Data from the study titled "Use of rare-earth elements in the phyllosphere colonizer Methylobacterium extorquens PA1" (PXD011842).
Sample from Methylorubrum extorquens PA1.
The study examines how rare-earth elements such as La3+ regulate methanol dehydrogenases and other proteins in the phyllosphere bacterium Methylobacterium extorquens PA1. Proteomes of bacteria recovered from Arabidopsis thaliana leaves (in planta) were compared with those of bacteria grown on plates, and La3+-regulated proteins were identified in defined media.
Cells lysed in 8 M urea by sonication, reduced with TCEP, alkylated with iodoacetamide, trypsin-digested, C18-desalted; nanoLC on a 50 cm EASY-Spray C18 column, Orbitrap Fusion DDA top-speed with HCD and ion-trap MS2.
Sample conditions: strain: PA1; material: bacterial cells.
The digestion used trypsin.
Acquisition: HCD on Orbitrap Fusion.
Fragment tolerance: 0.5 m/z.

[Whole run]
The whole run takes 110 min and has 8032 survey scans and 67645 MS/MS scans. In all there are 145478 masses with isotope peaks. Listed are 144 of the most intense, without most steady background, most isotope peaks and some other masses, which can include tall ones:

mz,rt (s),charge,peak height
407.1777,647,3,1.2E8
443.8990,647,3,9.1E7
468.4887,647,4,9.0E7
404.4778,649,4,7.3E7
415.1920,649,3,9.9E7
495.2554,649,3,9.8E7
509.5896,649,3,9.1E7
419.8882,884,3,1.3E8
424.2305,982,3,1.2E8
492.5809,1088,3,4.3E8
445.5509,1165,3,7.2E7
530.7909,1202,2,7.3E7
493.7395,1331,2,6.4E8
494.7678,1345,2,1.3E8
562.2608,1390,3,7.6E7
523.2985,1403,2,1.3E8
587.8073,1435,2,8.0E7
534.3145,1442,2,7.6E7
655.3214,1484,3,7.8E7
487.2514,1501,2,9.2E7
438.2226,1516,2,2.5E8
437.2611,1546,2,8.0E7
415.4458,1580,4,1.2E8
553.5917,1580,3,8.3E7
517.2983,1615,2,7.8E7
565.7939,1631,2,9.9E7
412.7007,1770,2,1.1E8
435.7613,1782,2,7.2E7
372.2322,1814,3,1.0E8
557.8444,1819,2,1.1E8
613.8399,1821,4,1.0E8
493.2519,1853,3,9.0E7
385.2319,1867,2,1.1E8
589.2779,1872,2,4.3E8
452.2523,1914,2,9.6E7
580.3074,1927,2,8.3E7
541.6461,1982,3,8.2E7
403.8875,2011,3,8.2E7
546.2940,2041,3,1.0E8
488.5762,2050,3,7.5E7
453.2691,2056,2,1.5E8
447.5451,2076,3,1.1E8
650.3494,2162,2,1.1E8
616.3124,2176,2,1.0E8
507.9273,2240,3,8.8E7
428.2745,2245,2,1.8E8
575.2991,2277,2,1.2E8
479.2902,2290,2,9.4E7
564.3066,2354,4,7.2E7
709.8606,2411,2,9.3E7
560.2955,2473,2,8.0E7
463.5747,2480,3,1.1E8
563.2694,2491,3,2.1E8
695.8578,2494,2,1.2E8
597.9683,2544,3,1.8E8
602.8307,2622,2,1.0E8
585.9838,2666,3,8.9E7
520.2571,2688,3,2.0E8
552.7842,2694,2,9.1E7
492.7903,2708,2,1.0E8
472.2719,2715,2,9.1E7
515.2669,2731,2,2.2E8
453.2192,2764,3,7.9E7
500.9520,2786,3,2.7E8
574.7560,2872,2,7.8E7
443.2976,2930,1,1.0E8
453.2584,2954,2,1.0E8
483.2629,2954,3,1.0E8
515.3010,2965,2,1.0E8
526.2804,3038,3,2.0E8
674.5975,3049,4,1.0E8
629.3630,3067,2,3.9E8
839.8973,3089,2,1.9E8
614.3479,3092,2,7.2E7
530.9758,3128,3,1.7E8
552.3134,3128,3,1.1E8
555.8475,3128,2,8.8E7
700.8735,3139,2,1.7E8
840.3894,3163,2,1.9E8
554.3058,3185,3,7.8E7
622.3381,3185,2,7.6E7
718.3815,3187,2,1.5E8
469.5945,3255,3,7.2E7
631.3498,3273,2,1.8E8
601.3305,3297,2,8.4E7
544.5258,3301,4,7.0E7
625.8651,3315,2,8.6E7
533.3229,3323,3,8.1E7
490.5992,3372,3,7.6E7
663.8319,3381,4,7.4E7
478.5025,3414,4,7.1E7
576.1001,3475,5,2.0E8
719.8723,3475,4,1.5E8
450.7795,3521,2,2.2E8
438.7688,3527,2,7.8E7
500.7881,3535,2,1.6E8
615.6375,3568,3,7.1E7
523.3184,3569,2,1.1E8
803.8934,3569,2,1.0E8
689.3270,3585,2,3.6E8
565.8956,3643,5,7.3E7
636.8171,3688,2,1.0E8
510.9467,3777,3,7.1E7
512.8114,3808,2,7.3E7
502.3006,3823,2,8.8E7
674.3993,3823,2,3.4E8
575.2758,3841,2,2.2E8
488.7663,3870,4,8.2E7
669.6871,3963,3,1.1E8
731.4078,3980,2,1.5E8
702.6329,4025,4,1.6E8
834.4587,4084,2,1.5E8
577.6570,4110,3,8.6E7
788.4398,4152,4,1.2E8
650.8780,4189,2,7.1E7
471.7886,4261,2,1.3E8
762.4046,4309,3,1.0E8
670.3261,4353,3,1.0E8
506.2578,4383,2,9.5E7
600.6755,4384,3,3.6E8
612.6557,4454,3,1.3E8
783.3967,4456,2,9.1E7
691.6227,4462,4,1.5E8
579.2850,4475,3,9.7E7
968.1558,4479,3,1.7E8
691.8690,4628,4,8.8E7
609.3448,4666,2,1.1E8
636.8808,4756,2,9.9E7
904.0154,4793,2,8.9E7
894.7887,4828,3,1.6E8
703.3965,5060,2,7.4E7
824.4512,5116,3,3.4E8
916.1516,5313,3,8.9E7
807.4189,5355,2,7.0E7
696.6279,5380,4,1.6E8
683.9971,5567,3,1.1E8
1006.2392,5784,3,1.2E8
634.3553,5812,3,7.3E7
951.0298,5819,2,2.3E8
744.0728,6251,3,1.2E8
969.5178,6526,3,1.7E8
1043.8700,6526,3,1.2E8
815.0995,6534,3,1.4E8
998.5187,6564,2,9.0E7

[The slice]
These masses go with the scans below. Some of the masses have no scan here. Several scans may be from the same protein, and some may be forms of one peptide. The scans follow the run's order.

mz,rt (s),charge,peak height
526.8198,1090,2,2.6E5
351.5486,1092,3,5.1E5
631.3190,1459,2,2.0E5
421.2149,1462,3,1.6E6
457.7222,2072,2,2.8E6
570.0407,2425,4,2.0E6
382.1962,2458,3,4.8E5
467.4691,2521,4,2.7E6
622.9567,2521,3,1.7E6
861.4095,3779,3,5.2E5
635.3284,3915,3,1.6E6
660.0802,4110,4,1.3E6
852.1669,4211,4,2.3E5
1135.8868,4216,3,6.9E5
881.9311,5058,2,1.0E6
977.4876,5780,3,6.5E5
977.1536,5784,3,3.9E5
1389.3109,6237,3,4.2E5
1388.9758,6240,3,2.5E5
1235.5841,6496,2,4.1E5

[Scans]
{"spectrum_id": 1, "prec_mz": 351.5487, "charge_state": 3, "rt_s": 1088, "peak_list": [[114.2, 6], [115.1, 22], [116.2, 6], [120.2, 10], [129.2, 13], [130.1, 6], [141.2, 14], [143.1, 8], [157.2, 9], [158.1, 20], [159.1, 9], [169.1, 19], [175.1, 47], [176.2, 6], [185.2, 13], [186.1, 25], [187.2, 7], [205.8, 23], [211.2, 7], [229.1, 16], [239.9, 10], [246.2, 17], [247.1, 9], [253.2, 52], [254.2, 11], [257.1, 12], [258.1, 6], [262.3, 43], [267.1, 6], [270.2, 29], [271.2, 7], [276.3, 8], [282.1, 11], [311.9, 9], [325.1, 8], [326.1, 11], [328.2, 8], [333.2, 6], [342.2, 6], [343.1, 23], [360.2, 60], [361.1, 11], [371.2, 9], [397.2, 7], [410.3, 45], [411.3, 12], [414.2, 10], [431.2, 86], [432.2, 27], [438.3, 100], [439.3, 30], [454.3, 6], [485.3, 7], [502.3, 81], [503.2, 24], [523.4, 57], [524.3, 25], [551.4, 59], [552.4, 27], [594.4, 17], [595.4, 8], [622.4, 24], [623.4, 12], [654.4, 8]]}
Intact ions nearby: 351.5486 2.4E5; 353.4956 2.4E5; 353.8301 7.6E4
Fragment ions: 158.1 y1-NH3, 175.1 y1, 229.1 y2-NH3, 246.2 y2, 253.2 b2-NH3, 270.2 b2, 276.3 b5²⁺, 311.9 b6²⁺, 342.2 y3-H2O, 343.1 y3-NH3, 360.2 y3, 361.1 y3+i, 414.2 y4-NH3, 431.2 y4, 432.2 y4+i, 438.3 b4, 439.3 b4+i, 485.3 y5-NH3, 502.3 y5, 503.2 y5+i, 551.4 b5, 552.4 b5+i, 622.4 b6, 623.4 b6+i
Best match: LRPALAANAR
ID confidence: 99%

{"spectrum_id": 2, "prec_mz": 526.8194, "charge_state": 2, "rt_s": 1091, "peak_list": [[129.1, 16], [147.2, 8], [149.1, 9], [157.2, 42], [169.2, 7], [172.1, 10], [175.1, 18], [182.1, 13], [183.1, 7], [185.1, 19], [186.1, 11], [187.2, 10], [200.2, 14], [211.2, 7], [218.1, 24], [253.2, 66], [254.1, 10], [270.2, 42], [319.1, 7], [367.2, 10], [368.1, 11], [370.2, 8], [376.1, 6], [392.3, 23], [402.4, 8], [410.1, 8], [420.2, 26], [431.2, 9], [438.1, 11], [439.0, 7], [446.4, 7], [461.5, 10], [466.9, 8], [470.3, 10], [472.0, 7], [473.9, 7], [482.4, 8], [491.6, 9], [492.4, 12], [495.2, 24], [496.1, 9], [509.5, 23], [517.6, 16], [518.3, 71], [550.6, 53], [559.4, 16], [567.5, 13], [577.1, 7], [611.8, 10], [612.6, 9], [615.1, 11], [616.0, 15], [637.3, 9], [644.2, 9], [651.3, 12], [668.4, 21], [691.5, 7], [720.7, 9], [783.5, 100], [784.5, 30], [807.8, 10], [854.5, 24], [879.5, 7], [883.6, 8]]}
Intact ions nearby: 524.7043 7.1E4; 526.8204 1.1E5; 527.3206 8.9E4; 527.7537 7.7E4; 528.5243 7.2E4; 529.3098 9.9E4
Same neutral mass as scan 1, at another charge and at about the same time. Shared peaks include scan 1's b2, b4, y1 and y4.
Fragment ions: 157.2 y1-H2O, 175.1 y1, 253.2 b2-NH3, 270.2 b2, 367.2 b3, 392.3 y8²⁺, 420.2 b4-H2O, 431.2 y4, 438.1 b4, 470.3 y9²⁺, 518.3 precursor-H2O²⁺, 783.5 y8, 784.5 y8+i
Best match: LRPALAANAR
ID confidence: 99%

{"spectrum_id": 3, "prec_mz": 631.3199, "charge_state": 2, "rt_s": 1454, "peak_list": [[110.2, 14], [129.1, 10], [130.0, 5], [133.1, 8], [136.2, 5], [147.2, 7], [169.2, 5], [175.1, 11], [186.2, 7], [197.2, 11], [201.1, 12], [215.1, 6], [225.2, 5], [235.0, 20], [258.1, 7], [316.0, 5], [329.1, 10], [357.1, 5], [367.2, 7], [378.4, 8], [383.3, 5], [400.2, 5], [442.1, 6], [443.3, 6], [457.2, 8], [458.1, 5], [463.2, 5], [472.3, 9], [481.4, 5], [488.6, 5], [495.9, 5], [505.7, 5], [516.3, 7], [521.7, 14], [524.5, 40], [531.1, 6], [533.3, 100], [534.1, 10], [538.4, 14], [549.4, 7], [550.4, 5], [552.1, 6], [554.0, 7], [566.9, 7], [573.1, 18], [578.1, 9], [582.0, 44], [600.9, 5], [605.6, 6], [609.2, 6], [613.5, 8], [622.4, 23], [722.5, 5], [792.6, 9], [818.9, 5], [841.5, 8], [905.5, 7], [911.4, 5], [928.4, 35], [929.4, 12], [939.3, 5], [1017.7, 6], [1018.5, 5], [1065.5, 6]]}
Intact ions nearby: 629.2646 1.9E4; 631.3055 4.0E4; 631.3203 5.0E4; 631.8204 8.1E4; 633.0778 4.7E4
Fragment ions: 110.2 imm H, 129.1 y1-H2O, 136.2 imm Y, 147.2 y1, 169.2 a2, 197.2 b2, 367.2 y3, 463.2 y4-H2O, 481.4 y4, 524.5 y9-H2O²⁺, 533.3 y9²⁺, 573.1 y10-H2O²⁺, 582.0 y10²⁺, 622.4 precursor-H2O²⁺, 841.5 y7, 911.4 y8-NH3, 928.4 y8, 929.4 y8+i, 1065.5 y9
Best match: VPHSFVNNGYK
ID confidence: 99%

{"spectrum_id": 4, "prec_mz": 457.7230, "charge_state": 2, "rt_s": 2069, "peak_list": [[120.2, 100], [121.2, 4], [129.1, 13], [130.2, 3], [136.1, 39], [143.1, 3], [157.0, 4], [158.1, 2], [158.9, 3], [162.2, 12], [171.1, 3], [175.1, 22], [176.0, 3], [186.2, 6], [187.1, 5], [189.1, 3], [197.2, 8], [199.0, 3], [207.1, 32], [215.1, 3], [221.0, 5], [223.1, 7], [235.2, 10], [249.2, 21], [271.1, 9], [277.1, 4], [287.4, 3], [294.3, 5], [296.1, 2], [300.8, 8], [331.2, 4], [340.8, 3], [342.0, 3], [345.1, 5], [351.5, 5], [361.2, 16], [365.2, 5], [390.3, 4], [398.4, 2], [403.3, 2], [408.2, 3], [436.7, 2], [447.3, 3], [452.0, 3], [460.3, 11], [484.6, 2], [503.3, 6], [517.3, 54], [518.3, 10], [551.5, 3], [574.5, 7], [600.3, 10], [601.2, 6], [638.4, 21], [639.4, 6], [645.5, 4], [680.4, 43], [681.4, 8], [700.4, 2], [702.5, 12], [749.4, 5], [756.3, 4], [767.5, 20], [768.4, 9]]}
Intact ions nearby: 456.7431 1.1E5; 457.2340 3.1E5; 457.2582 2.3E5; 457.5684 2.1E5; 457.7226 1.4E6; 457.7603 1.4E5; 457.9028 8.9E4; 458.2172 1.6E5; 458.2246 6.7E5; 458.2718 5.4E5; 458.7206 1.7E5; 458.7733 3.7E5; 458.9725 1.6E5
Fragment ions: 136.1 imm Y, 175.1 y1, 207.1 a2, 235.2 b2, 361.2 y3, 460.3 y4, 517.3 y5, 518.3 y5+i, 680.4 y6, 681.4 y6+i, 749.4 y7-H2O, 767.5 y7, 768.4 y7+i
Best match: FSYGVADR
ID confidence: 99%

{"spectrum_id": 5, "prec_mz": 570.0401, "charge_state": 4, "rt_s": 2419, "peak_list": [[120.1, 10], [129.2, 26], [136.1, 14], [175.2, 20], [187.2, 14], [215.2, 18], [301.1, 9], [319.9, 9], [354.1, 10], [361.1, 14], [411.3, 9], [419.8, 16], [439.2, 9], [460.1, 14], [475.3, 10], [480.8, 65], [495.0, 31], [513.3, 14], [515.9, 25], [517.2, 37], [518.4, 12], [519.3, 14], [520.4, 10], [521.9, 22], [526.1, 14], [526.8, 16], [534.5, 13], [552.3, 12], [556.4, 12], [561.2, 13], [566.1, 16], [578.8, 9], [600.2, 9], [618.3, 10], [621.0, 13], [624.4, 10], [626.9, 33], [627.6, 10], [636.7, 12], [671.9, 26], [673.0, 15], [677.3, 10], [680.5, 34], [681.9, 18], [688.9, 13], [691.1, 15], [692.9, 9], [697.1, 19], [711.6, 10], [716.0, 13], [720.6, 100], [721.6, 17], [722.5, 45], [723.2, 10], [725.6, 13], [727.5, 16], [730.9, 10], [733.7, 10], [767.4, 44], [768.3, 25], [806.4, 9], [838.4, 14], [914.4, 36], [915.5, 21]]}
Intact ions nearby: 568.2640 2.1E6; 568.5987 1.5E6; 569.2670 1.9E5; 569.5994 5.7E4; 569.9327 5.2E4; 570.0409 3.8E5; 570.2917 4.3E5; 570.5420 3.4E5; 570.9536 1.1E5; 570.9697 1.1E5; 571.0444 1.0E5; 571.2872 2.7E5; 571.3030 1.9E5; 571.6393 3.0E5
Against scan 4, this peptide measures about 1362.70 Da heavier. Shared peaks include scan 4's y1, y3, y5 and y6.
Fragment ions: 120.1 imm F, 136.1 imm Y, 175.2 y1, 187.2 a2, 215.2 b2, 361.1 y3, 419.8 b8²⁺, 480.8 y12³⁺, 517.2 y5, 518.4 y5+i, 519.3 b5-H2O, 521.9 y9²⁺, 578.8 y10²⁺, 618.3 b11²⁺, 626.9 y16³⁺, 671.9 y11²⁺, 680.5 y6, 720.6 y12²⁺, 722.5 y19³⁺, 767.4 y7 or b7, 806.4 y14²⁺, 838.4 b8, 914.4 y8, 915.5 y8+i
Best match: LTGKHETAPWNKFSYGVADR
ID confidence: 99%

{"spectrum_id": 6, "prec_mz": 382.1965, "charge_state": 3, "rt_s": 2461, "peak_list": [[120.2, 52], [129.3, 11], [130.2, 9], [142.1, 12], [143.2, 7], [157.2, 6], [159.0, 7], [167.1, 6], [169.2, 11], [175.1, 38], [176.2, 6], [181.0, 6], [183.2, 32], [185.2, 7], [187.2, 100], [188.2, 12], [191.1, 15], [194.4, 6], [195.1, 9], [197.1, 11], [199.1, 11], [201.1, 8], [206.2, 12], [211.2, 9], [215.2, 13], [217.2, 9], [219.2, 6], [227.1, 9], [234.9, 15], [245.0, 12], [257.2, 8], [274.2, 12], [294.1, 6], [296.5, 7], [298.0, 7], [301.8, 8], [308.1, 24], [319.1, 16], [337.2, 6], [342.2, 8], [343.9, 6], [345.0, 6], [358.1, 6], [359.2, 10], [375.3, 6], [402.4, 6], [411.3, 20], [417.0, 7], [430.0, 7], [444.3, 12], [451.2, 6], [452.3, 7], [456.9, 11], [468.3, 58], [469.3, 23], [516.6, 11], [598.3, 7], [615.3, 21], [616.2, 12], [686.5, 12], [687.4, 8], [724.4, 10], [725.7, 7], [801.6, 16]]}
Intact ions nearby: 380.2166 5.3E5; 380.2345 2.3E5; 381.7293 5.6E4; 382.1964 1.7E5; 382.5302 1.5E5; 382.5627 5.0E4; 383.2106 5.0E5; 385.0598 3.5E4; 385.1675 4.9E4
Fragment ions: 120.2 imm F, 157.2 y1-H2O, 175.1 y1, 187.2 a2, 197.1 b2-H2O, 206.2 y3²⁺ or y5³⁺, 215.2 b2, 274.2 y2, 308.1 y5²⁺, 343.9 y6²⁺, 411.3 y3, 456.9 y8-H2O²⁺, 468.3 y4, 469.3 y4+i, 615.3 y5, 686.5 y6, 801.6 y7
Best match: TLEDAFGHVR
ID confidence: 99%

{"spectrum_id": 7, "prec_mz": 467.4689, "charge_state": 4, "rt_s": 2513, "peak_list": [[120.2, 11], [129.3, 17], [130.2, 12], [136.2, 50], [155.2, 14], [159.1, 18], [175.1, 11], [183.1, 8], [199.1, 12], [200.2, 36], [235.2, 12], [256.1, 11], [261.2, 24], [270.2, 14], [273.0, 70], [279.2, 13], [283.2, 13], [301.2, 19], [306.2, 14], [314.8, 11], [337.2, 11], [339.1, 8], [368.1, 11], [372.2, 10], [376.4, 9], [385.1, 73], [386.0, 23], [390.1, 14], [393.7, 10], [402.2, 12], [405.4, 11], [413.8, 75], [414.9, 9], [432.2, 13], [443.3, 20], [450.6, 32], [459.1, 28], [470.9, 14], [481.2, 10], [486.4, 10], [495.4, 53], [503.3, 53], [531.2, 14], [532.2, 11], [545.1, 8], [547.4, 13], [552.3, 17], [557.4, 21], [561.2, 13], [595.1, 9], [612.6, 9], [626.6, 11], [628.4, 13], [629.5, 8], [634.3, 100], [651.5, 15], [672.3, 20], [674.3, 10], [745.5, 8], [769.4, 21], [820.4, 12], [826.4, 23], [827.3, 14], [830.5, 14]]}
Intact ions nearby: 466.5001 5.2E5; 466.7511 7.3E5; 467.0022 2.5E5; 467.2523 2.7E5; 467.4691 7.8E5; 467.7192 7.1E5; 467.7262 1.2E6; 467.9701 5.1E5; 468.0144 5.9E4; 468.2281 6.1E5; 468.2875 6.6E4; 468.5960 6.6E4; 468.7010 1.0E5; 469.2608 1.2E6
Fragment ions: 136.2 imm Y, 175.1 y1, 200.2 a2, 306.2 y2, 413.8 y7²⁺, 443.3 y3, 495.4 y8²⁺, 545.1 y9²⁺, 557.4 y4, 672.3 y5, 769.4 y6, 820.4 y14²⁺, 826.4 y7, 827.3 y7+i
Best match: NLDDHIAVYGPDNHMR
ID confidence: 99%

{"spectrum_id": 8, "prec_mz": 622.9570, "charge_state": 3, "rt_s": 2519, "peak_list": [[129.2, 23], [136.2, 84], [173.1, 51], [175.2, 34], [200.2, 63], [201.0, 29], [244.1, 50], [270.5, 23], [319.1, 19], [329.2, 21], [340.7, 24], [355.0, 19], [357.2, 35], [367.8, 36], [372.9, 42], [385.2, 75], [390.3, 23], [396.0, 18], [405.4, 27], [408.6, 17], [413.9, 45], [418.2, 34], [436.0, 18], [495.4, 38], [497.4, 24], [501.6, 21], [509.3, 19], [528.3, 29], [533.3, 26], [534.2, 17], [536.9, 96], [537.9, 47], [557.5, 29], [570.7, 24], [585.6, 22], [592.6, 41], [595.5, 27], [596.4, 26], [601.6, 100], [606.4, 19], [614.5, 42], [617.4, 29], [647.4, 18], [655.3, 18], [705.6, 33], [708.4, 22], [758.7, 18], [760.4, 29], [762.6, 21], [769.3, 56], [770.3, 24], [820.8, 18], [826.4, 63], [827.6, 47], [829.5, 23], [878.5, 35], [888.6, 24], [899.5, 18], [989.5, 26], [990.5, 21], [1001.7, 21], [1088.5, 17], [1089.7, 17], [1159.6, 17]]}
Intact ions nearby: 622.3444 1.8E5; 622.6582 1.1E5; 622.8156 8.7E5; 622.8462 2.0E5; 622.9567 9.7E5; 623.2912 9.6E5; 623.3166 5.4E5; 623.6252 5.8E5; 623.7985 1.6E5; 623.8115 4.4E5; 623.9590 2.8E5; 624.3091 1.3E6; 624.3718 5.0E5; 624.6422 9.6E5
Same neutral mass as scan 7, at another charge and at about the same time. The peaks in common include that scan's y1, y4, y6, y7, y7²⁺, y8²⁺ and y14²⁺.
Fragment ions: 136.2 imm Y, 175.2 y1, 200.2 a2, 355.0 b6²⁺, 385.2 y6²⁺, 390.3 b7²⁺, 413.9 y7²⁺, 495.4 y8²⁺, 509.3 y13³⁺, 557.5 y4, 655.3 y5-NH3, 705.6 y12²⁺, 708.4 b6, 769.3 y6, 770.3 y6+i, 820.8 y14²⁺, 826.4 y7, 878.5 b8, 989.5 y8, 990.5 y8+i, 1088.5 y9, 1159.6 y10
Best match: NLDDHIAVYGPDNHMR
ID confidence: 99%

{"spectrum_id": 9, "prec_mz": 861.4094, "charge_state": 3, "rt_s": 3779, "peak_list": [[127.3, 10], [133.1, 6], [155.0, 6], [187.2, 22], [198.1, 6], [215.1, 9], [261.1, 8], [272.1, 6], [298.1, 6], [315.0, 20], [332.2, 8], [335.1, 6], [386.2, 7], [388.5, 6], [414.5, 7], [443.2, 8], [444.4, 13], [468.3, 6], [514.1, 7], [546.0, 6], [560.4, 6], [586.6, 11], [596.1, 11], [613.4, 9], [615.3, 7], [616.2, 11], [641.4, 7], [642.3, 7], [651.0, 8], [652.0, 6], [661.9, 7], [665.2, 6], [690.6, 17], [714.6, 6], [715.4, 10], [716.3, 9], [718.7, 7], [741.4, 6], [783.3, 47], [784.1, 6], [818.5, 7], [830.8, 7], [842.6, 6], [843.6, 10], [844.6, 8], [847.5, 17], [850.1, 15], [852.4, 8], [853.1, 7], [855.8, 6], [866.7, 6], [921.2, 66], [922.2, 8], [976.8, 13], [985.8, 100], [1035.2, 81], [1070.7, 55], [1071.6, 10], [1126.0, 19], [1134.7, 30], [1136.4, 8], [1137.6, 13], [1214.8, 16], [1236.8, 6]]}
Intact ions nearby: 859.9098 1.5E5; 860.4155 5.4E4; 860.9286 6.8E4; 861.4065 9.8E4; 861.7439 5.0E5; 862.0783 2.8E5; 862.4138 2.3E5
Fragment ions: 127.3 a2, 155.0 b2, 315.0 b3, 443.2 b4, 444.4 y3, 514.1 b5, 560.4 y9²⁺, 596.1 b6-NH3, 613.4 b6, 641.4 y5-NH3, 651.0 b12²⁺, 690.6 y11²⁺ or y17³⁺, 741.4 y6-H2O, 783.3 y13²⁺ or b14²⁺, 847.5 y14²⁺, 921.2 y15²⁺, 976.8 y16-H2O²⁺, 985.8 y16²⁺, 1035.2 y17²⁺, 1070.7 y18²⁺, 1134.7 y19²⁺, 1214.8 y20²⁺
Best match: GPC[Carbamidomethyl]QAVEFEGQPYTVC[Carbamidomethyl]TVDLRR
ID confidence: 99%

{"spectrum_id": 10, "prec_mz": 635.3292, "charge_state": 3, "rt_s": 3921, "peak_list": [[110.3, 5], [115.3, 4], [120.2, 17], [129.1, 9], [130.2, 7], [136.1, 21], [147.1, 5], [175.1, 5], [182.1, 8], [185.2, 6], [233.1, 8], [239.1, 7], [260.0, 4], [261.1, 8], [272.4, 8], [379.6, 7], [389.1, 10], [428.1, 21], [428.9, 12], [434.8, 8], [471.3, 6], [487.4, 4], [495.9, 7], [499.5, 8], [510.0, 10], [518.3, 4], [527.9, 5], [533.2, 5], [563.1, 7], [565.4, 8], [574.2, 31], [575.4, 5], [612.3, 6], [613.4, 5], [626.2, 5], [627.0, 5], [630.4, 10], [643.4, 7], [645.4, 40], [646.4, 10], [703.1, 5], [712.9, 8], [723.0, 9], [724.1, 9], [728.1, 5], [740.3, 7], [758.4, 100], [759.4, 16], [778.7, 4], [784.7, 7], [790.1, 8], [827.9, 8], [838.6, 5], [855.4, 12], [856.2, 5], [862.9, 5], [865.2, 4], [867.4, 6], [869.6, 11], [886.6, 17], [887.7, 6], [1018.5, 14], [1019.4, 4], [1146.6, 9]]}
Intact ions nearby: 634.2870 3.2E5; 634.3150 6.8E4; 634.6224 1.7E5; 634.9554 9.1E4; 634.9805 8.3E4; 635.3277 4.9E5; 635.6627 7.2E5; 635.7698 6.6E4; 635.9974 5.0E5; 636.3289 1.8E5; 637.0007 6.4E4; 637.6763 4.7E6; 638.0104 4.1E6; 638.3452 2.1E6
Fragment ions: 129.1 a1 or y1-H2O, 136.1 imm Y, 147.1 y1, 428.1 b8²⁺, 487.4 y4, 510.0 b9²⁺, 630.4 b11²⁺, 643.4 b6, 645.4 y6, 646.4 y6+i, 758.4 y7 or b7, 855.4 b8, 856.2 b8+i, 869.6 y8-NH3, 886.6 y8, 887.7 y8+i, 1018.5 b9, 1019.4 b9+i, 1146.6 y10 or b10
Best match: RPNSMGDPYQIASQVLK
ID confidence: 98%

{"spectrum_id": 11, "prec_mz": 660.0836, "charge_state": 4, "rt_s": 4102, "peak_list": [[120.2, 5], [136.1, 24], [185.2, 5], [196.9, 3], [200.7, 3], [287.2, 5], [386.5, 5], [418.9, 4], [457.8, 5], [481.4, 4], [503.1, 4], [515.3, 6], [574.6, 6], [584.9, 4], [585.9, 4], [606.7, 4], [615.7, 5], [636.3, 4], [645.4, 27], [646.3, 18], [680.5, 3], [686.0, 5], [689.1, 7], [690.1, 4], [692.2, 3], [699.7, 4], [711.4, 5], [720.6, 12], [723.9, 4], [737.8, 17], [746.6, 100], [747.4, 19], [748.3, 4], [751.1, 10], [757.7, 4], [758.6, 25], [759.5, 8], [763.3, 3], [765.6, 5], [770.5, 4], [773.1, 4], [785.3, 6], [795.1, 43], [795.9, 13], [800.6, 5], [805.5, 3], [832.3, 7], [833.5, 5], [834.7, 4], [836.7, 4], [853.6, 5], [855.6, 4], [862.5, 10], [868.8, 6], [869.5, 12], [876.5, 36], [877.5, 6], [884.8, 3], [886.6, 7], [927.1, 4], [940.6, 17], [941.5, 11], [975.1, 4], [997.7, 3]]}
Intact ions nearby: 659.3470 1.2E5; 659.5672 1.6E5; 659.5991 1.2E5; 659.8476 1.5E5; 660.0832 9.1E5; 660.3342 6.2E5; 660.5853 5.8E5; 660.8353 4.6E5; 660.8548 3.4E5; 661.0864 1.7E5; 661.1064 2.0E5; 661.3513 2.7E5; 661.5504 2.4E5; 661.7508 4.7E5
Compared with scan 10, this peptide measures about 733.34 Da heavier. The peaks in common include scan 10's y6 and y8. Moved by the same mass, divided by the ion's charge: that scan's b8²⁺ to 795.1 (b14²⁺ here), b9²⁺ to 876.5 (b15²⁺ here).
Fragment ions: 136.1 imm Y, 645.4 y6, 737.8 b13-H2O²⁺ or b13-NH3²⁺, 746.6 b13²⁺, 758.6 y7, 759.5 y7+i, 795.1 b14²⁺, 862.5 a7, 869.5 y8-NH3, 876.5 b15²⁺, 886.6 y8, 940.6 b16²⁺
Best match: GYLEDRRPNSMGDPYQIASQVLK
ID confidence: 90%

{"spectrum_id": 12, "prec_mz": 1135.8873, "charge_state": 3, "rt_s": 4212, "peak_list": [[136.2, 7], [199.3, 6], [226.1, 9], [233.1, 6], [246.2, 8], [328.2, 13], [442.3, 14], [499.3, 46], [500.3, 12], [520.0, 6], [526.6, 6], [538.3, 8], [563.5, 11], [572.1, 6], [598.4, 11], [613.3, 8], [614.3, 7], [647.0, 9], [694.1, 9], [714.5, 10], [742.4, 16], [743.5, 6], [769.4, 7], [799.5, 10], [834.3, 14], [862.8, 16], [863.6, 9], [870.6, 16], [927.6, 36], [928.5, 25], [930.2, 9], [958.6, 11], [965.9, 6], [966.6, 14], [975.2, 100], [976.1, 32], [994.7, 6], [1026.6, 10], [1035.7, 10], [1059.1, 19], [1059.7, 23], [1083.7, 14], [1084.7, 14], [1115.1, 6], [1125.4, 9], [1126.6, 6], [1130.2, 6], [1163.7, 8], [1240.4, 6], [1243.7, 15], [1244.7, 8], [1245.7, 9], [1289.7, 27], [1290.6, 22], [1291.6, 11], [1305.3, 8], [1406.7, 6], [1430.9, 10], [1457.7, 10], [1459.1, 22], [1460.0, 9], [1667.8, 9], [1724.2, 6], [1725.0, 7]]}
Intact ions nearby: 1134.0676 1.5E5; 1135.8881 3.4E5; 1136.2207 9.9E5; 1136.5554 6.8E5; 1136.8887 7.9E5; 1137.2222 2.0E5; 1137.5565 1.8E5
Fragment ions: 136.2 imm Y, 246.2 y2, 328.2 b3, 442.3 y4, 499.3 y5, 500.3 y5+i, 538.3 b5, 598.4 y6, 694.1 b13²⁺, 714.5 a7, 742.4 b7, 743.5 b7+i, 799.5 y8, 834.3 y16²⁺, 862.8 y17²⁺, 870.6 y9 or b17²⁺, 927.6 y10, 928.5 y10+i, 965.9 y19-H2O²⁺, 975.2 y19²⁺, 1026.6 y11, 1059.1 y21²⁺, 1083.7 y12, 1130.2 precursor-H2O³⁺, 1240.4 b23²⁺, 1243.7 y13, 1244.7 y13+i, 1289.7 b12, 1290.6 b12+i, 1406.7 y14, 1457.7 b14
Best match: NGRPLGFPETGYPAPQGPYYC[Carbamidomethyl]GVGASNVGPVAR
ID confidence: 99%

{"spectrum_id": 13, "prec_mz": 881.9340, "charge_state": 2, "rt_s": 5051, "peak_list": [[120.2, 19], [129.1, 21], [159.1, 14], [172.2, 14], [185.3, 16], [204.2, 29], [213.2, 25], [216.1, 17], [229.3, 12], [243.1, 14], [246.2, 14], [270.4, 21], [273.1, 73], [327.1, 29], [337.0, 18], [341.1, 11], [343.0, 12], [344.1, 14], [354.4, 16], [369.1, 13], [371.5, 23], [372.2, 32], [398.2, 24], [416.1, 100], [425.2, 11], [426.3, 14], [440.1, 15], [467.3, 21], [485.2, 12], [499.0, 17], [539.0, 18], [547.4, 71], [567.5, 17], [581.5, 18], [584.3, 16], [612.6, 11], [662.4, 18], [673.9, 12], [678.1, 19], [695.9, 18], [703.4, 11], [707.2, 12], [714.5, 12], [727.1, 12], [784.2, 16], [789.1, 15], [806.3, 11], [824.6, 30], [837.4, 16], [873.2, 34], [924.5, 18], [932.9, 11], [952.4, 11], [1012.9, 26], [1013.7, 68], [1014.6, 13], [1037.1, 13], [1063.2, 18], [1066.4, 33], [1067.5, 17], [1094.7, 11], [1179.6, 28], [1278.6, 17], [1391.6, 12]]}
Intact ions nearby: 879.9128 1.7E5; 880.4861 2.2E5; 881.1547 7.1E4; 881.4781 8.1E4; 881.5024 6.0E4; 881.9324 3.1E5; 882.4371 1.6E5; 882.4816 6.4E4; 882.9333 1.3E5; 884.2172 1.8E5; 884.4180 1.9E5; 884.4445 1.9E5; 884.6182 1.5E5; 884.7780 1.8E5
Fragment ions: 129.1 y1-H2O, 204.2 y2, 216.1 b2, 273.1 b3, 344.1 a4, 372.2 b4, 398.2 y4-H2O, 416.1 y4, 467.3 b5-H2O, 485.2 b5, 547.4 y5, 584.3 b6, 873.2 precursor-H2O²⁺, 1066.4 y9, 1179.6 y10, 1278.6 y11, 1391.6 y12
Best match: TNGVLVLC[Carbamidomethyl]EVMMPDGK
ID confidence: 99%

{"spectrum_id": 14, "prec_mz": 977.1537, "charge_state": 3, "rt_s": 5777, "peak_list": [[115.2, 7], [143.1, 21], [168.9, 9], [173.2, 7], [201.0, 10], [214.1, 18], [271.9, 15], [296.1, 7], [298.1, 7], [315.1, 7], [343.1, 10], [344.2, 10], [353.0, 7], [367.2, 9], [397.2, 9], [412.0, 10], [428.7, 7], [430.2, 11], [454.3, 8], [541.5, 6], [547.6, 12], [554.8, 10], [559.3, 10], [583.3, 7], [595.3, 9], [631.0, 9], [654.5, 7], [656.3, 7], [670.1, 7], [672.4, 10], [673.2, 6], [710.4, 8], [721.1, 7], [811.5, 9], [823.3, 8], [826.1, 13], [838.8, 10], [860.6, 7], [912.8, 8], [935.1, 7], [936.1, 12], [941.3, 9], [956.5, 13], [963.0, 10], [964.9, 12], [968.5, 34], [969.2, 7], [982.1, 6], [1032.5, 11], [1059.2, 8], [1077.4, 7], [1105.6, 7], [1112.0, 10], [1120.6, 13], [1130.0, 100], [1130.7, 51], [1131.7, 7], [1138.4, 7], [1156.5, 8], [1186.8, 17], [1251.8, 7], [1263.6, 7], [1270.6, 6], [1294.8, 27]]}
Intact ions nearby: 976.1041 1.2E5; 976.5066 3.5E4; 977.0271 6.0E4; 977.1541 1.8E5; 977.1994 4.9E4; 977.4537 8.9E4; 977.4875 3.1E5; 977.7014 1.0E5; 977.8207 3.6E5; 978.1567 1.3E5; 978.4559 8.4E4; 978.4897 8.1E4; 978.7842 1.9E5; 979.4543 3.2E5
Fragment ions: 115.2 a2, 143.1 b2, 214.1 b3, 298.1 y5²⁺, 343.1 b4, 430.2 b5, 559.3 b6, 595.3 y5, 672.4 b7, 710.4 y6, 721.1 y20³⁺, 838.8 b17²⁺, 1120.6 y10-H2O or y21-H2O²⁺, 1130.0 y21²⁺
Best match: AAAESEIPLISAVGHETDTTLIDFASDR
ID confidence: 90%

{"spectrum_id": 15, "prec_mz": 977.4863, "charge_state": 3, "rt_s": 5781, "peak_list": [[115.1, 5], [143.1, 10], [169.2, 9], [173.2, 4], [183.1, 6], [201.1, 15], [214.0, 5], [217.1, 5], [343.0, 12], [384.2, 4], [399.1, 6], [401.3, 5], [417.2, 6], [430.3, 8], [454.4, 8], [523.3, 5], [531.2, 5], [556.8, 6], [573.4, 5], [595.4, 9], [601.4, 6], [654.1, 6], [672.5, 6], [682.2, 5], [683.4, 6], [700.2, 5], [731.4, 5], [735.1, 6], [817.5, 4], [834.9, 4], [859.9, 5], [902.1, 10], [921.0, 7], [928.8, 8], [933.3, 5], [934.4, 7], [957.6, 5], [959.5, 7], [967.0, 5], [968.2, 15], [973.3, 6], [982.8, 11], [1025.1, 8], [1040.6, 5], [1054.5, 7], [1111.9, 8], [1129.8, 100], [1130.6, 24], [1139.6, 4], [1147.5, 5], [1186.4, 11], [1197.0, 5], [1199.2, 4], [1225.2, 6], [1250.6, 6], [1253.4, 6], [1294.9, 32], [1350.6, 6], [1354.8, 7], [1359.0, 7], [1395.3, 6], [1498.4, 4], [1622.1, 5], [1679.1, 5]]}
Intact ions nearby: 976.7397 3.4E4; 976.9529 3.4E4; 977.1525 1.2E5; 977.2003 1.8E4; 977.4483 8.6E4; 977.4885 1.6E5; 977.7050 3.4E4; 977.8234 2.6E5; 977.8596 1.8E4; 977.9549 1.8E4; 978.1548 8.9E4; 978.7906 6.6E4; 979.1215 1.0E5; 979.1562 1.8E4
Fragment ions: 115.1 a2, 143.1 b2, 214.0 b3, 343.0 b4, 595.4 y5, 672.5 b7, 968.2 y18²⁺, 1129.8 y21²⁺, 1186.4 y22²⁺, 1354.8 y12, 1359.0 y25²⁺
Best match: AAAESEIPLISAVGHETDTTLIDFASDR isolated at M+1
ID confidence: 40%

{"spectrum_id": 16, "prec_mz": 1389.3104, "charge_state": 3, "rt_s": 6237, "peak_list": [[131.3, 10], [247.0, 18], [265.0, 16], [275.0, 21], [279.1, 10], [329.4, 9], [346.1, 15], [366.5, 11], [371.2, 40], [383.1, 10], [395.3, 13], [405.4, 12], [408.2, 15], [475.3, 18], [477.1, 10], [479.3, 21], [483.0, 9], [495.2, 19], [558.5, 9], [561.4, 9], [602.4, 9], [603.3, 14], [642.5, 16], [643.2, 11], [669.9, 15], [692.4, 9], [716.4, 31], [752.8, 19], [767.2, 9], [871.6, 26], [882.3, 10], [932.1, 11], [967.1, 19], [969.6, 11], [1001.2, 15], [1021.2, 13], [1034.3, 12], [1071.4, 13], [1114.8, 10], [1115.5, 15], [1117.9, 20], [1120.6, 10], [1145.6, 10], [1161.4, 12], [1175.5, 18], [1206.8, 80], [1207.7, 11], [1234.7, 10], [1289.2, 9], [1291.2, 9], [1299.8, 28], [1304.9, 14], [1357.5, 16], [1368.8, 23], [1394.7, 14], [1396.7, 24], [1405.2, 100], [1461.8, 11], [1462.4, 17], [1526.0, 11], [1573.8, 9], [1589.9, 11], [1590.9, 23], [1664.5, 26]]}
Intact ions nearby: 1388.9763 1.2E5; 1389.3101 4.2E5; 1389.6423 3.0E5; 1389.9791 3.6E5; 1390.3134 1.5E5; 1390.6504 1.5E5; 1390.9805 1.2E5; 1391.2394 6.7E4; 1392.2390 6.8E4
Fragment ions: 275.0 b2-H2O, 371.2 y3, 408.2 b3, 477.1 b4-H2O, 495.2 b4, 871.6 y7, 932.1 y17²⁺, 969.6 y8-NH3, 1206.8 y23²⁺, 1291.2 y24-H2O²⁺, 1357.5 b11, 1405.2 y26²⁺, 1461.8 y27²⁺, 1526.0 y28²⁺
Best match: EYDSFPTFEQLPLWGFDGSSTQQ[Deamidated]AEGSSSDC[Carbamidomethyl]VLKPVR
ID confidence: 40%
Also possible: EYDSFPTFEQLPLWGFDGSSTQ[Deamidated]QAEGSSSDC[Carbamidomethyl]VLKPVR, 35%; EYDSFPTFEQLPLWGFDGSSTQQAEGSSSDC[Carbamidomethyl]VLKPVR isolated at M+1, 10%

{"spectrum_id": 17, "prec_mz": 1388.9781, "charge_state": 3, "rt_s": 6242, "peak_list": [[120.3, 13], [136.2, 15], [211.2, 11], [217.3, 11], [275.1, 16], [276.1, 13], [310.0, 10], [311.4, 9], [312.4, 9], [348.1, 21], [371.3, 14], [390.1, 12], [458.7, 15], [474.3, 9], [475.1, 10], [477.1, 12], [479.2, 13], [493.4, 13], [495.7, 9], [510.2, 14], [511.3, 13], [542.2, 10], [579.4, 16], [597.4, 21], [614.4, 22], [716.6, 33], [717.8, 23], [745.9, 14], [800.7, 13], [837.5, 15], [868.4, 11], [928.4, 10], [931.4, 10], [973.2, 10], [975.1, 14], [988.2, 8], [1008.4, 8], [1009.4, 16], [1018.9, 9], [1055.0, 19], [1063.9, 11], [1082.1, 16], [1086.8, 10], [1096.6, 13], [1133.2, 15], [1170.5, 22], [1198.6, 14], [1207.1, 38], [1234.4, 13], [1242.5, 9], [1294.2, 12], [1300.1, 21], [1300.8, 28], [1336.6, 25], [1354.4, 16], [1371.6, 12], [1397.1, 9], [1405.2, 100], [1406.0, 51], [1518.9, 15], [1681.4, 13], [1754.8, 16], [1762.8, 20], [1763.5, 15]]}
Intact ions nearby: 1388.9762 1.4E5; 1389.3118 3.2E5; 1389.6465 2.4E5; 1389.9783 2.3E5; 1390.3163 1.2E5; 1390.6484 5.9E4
Fragment ions: 120.3 imm F, 136.2 imm Y, 275.1 b2-H2O, 371.3 y3, 390.1 b3-H2O, 477.1 b4-H2O, 975.1 y18²⁺, 1018.9 y19²⁺, 1405.2 y26²⁺, 1762.8 y32²⁺
Best match: EYDSFPTFEQLPLWGFDGSSTQQAEGSSSDC[Carbamidomethyl]VLKPVR
ID confidence: 60%

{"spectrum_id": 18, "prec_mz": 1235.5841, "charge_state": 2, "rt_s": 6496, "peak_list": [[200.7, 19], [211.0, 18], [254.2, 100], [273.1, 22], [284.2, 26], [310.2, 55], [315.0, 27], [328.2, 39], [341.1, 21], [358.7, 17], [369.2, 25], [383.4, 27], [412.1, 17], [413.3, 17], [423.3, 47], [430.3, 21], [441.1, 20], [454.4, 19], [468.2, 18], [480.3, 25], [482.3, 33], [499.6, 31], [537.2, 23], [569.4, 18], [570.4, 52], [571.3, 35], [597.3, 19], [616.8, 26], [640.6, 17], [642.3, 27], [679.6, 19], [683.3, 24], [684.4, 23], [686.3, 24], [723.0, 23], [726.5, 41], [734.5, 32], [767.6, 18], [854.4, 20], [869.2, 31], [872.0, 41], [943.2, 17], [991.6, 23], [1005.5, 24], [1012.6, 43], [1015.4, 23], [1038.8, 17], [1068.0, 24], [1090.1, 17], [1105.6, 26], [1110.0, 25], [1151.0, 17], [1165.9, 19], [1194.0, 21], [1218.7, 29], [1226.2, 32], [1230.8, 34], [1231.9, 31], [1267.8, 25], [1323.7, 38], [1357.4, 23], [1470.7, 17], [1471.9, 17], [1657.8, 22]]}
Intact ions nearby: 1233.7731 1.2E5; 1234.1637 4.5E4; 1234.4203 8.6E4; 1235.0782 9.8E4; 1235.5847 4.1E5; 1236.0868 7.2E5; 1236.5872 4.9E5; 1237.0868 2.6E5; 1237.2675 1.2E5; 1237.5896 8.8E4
Fragment ions: 254.2 b3-H2O, 310.2 y2, 423.3 y3, 482.3 b5-H2O, 570.4 y4, 597.3 b6-H2O, 686.3 b7, 1226.2 precursor-H2O²⁺, 1323.7 y10, 1470.7 y11, 1471.9 y11+i
Best match: ATVLDDAGAWFGFEQEYFLYK
ID confidence: 90%

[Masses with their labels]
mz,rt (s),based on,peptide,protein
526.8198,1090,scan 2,LRPALAANAR,xseA
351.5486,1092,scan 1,LRPALAANAR,xseA
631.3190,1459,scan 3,VPHSFVNNGYK,Glutamine synthetase (A0A1S1P797)
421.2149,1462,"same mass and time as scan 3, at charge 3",VPHSFVNNGYK,Glutamine synthetase (A0A1S1P797)
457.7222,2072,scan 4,FSYGVADR,Glutamine synthetase (A0A1S1P797)
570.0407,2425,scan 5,LTGKHETAPWNKFSYGVADR,Glutamine synthetase (A0A1S1P797)
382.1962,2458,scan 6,TLEDAFGHVR,xseA
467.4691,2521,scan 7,NLDDHIAVYGPDNHMR,Glutamine synthetase (A0A1S1P797)
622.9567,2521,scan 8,NLDDHIAVYGPDNHMR,Glutamine synthetase (A0A1S1P797)
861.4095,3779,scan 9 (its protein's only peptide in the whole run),GPC[Carbamidomethyl]QAVEFEGQPYTVC[Carbamidomethyl]TVDLRR,Phosphodiester glycosidase family protein (A0AAX3WL69) (rests on one peptide)
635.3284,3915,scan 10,RPNSMGDPYQIASQVLK,Glutamine synthetase (A0A1S1P797)
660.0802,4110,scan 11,GYLEDRRPNSMGDPYQIASQVLK,Glutamine synthetase (A0A1S1P797)
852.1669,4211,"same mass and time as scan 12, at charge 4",NGRPLGFPETGYPAPQGPYYC[Carbamidomethyl]GVGASNVGPVAR,Glutamine synthetase (A0A1S1P797)
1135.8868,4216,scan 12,NGRPLGFPETGYPAPQGPYYC[Carbamidomethyl]GVGASNVGPVAR,Glutamine synthetase (A0A1S1P797)
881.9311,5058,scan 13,TNGVLVLC[Carbamidomethyl]EVMMPDGK,Glutamine synthetase (A0A1S1P797)
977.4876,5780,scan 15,AAAESEIPLISAVGHETDTTLIDFASDR isolated at M+1 (only a guess),"xseA, if the peptide is right"
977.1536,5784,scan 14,AAAESEIPLISAVGHETDTTLIDFASDR,xseA
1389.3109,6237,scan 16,EYDSFPTFEQLPLWGFDGSSTQQ[Deamidated]AEGSSSDC[Carbamidomethyl]VLKPVR (modification uncertain),Glutamine synthetase (A0A1S1P797)
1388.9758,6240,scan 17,EYDSFPTFEQLPLWGFDGSSTQQAEGSSSDC[Carbamidomethyl]VLKPVR (uncertain),"Glutamine synthetase (A0A1S1P797), if the peptide is right"
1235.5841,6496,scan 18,ATVLDDAGAWFGFEQEYFLYK,Glutamine synthetase (A0A1S1P797)

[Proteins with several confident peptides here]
- Scans 1, 2, 6 and 14: 3 peptides of Exodeoxyribonuclease 7 large subunit (xseA, A0AAX3WBZ0, Methylorubrum extorquens). These scans cover residues 47-56, 255-282 and 355-364 of its 523 residues. Scan 15 may belong here too.
- Scans 3, 4, 5, 7, 8, 10, 11, 12, 13, 16 and 18: 10 peptides of Glutamine synthetase (BK022_12005, A0A1S1P797, Methylorubrum extorquens). These scans cover residues 28-64, 72-87, 96-149, 257-292 and 298-331 of its 348 residues. Scan 17 may belong here too.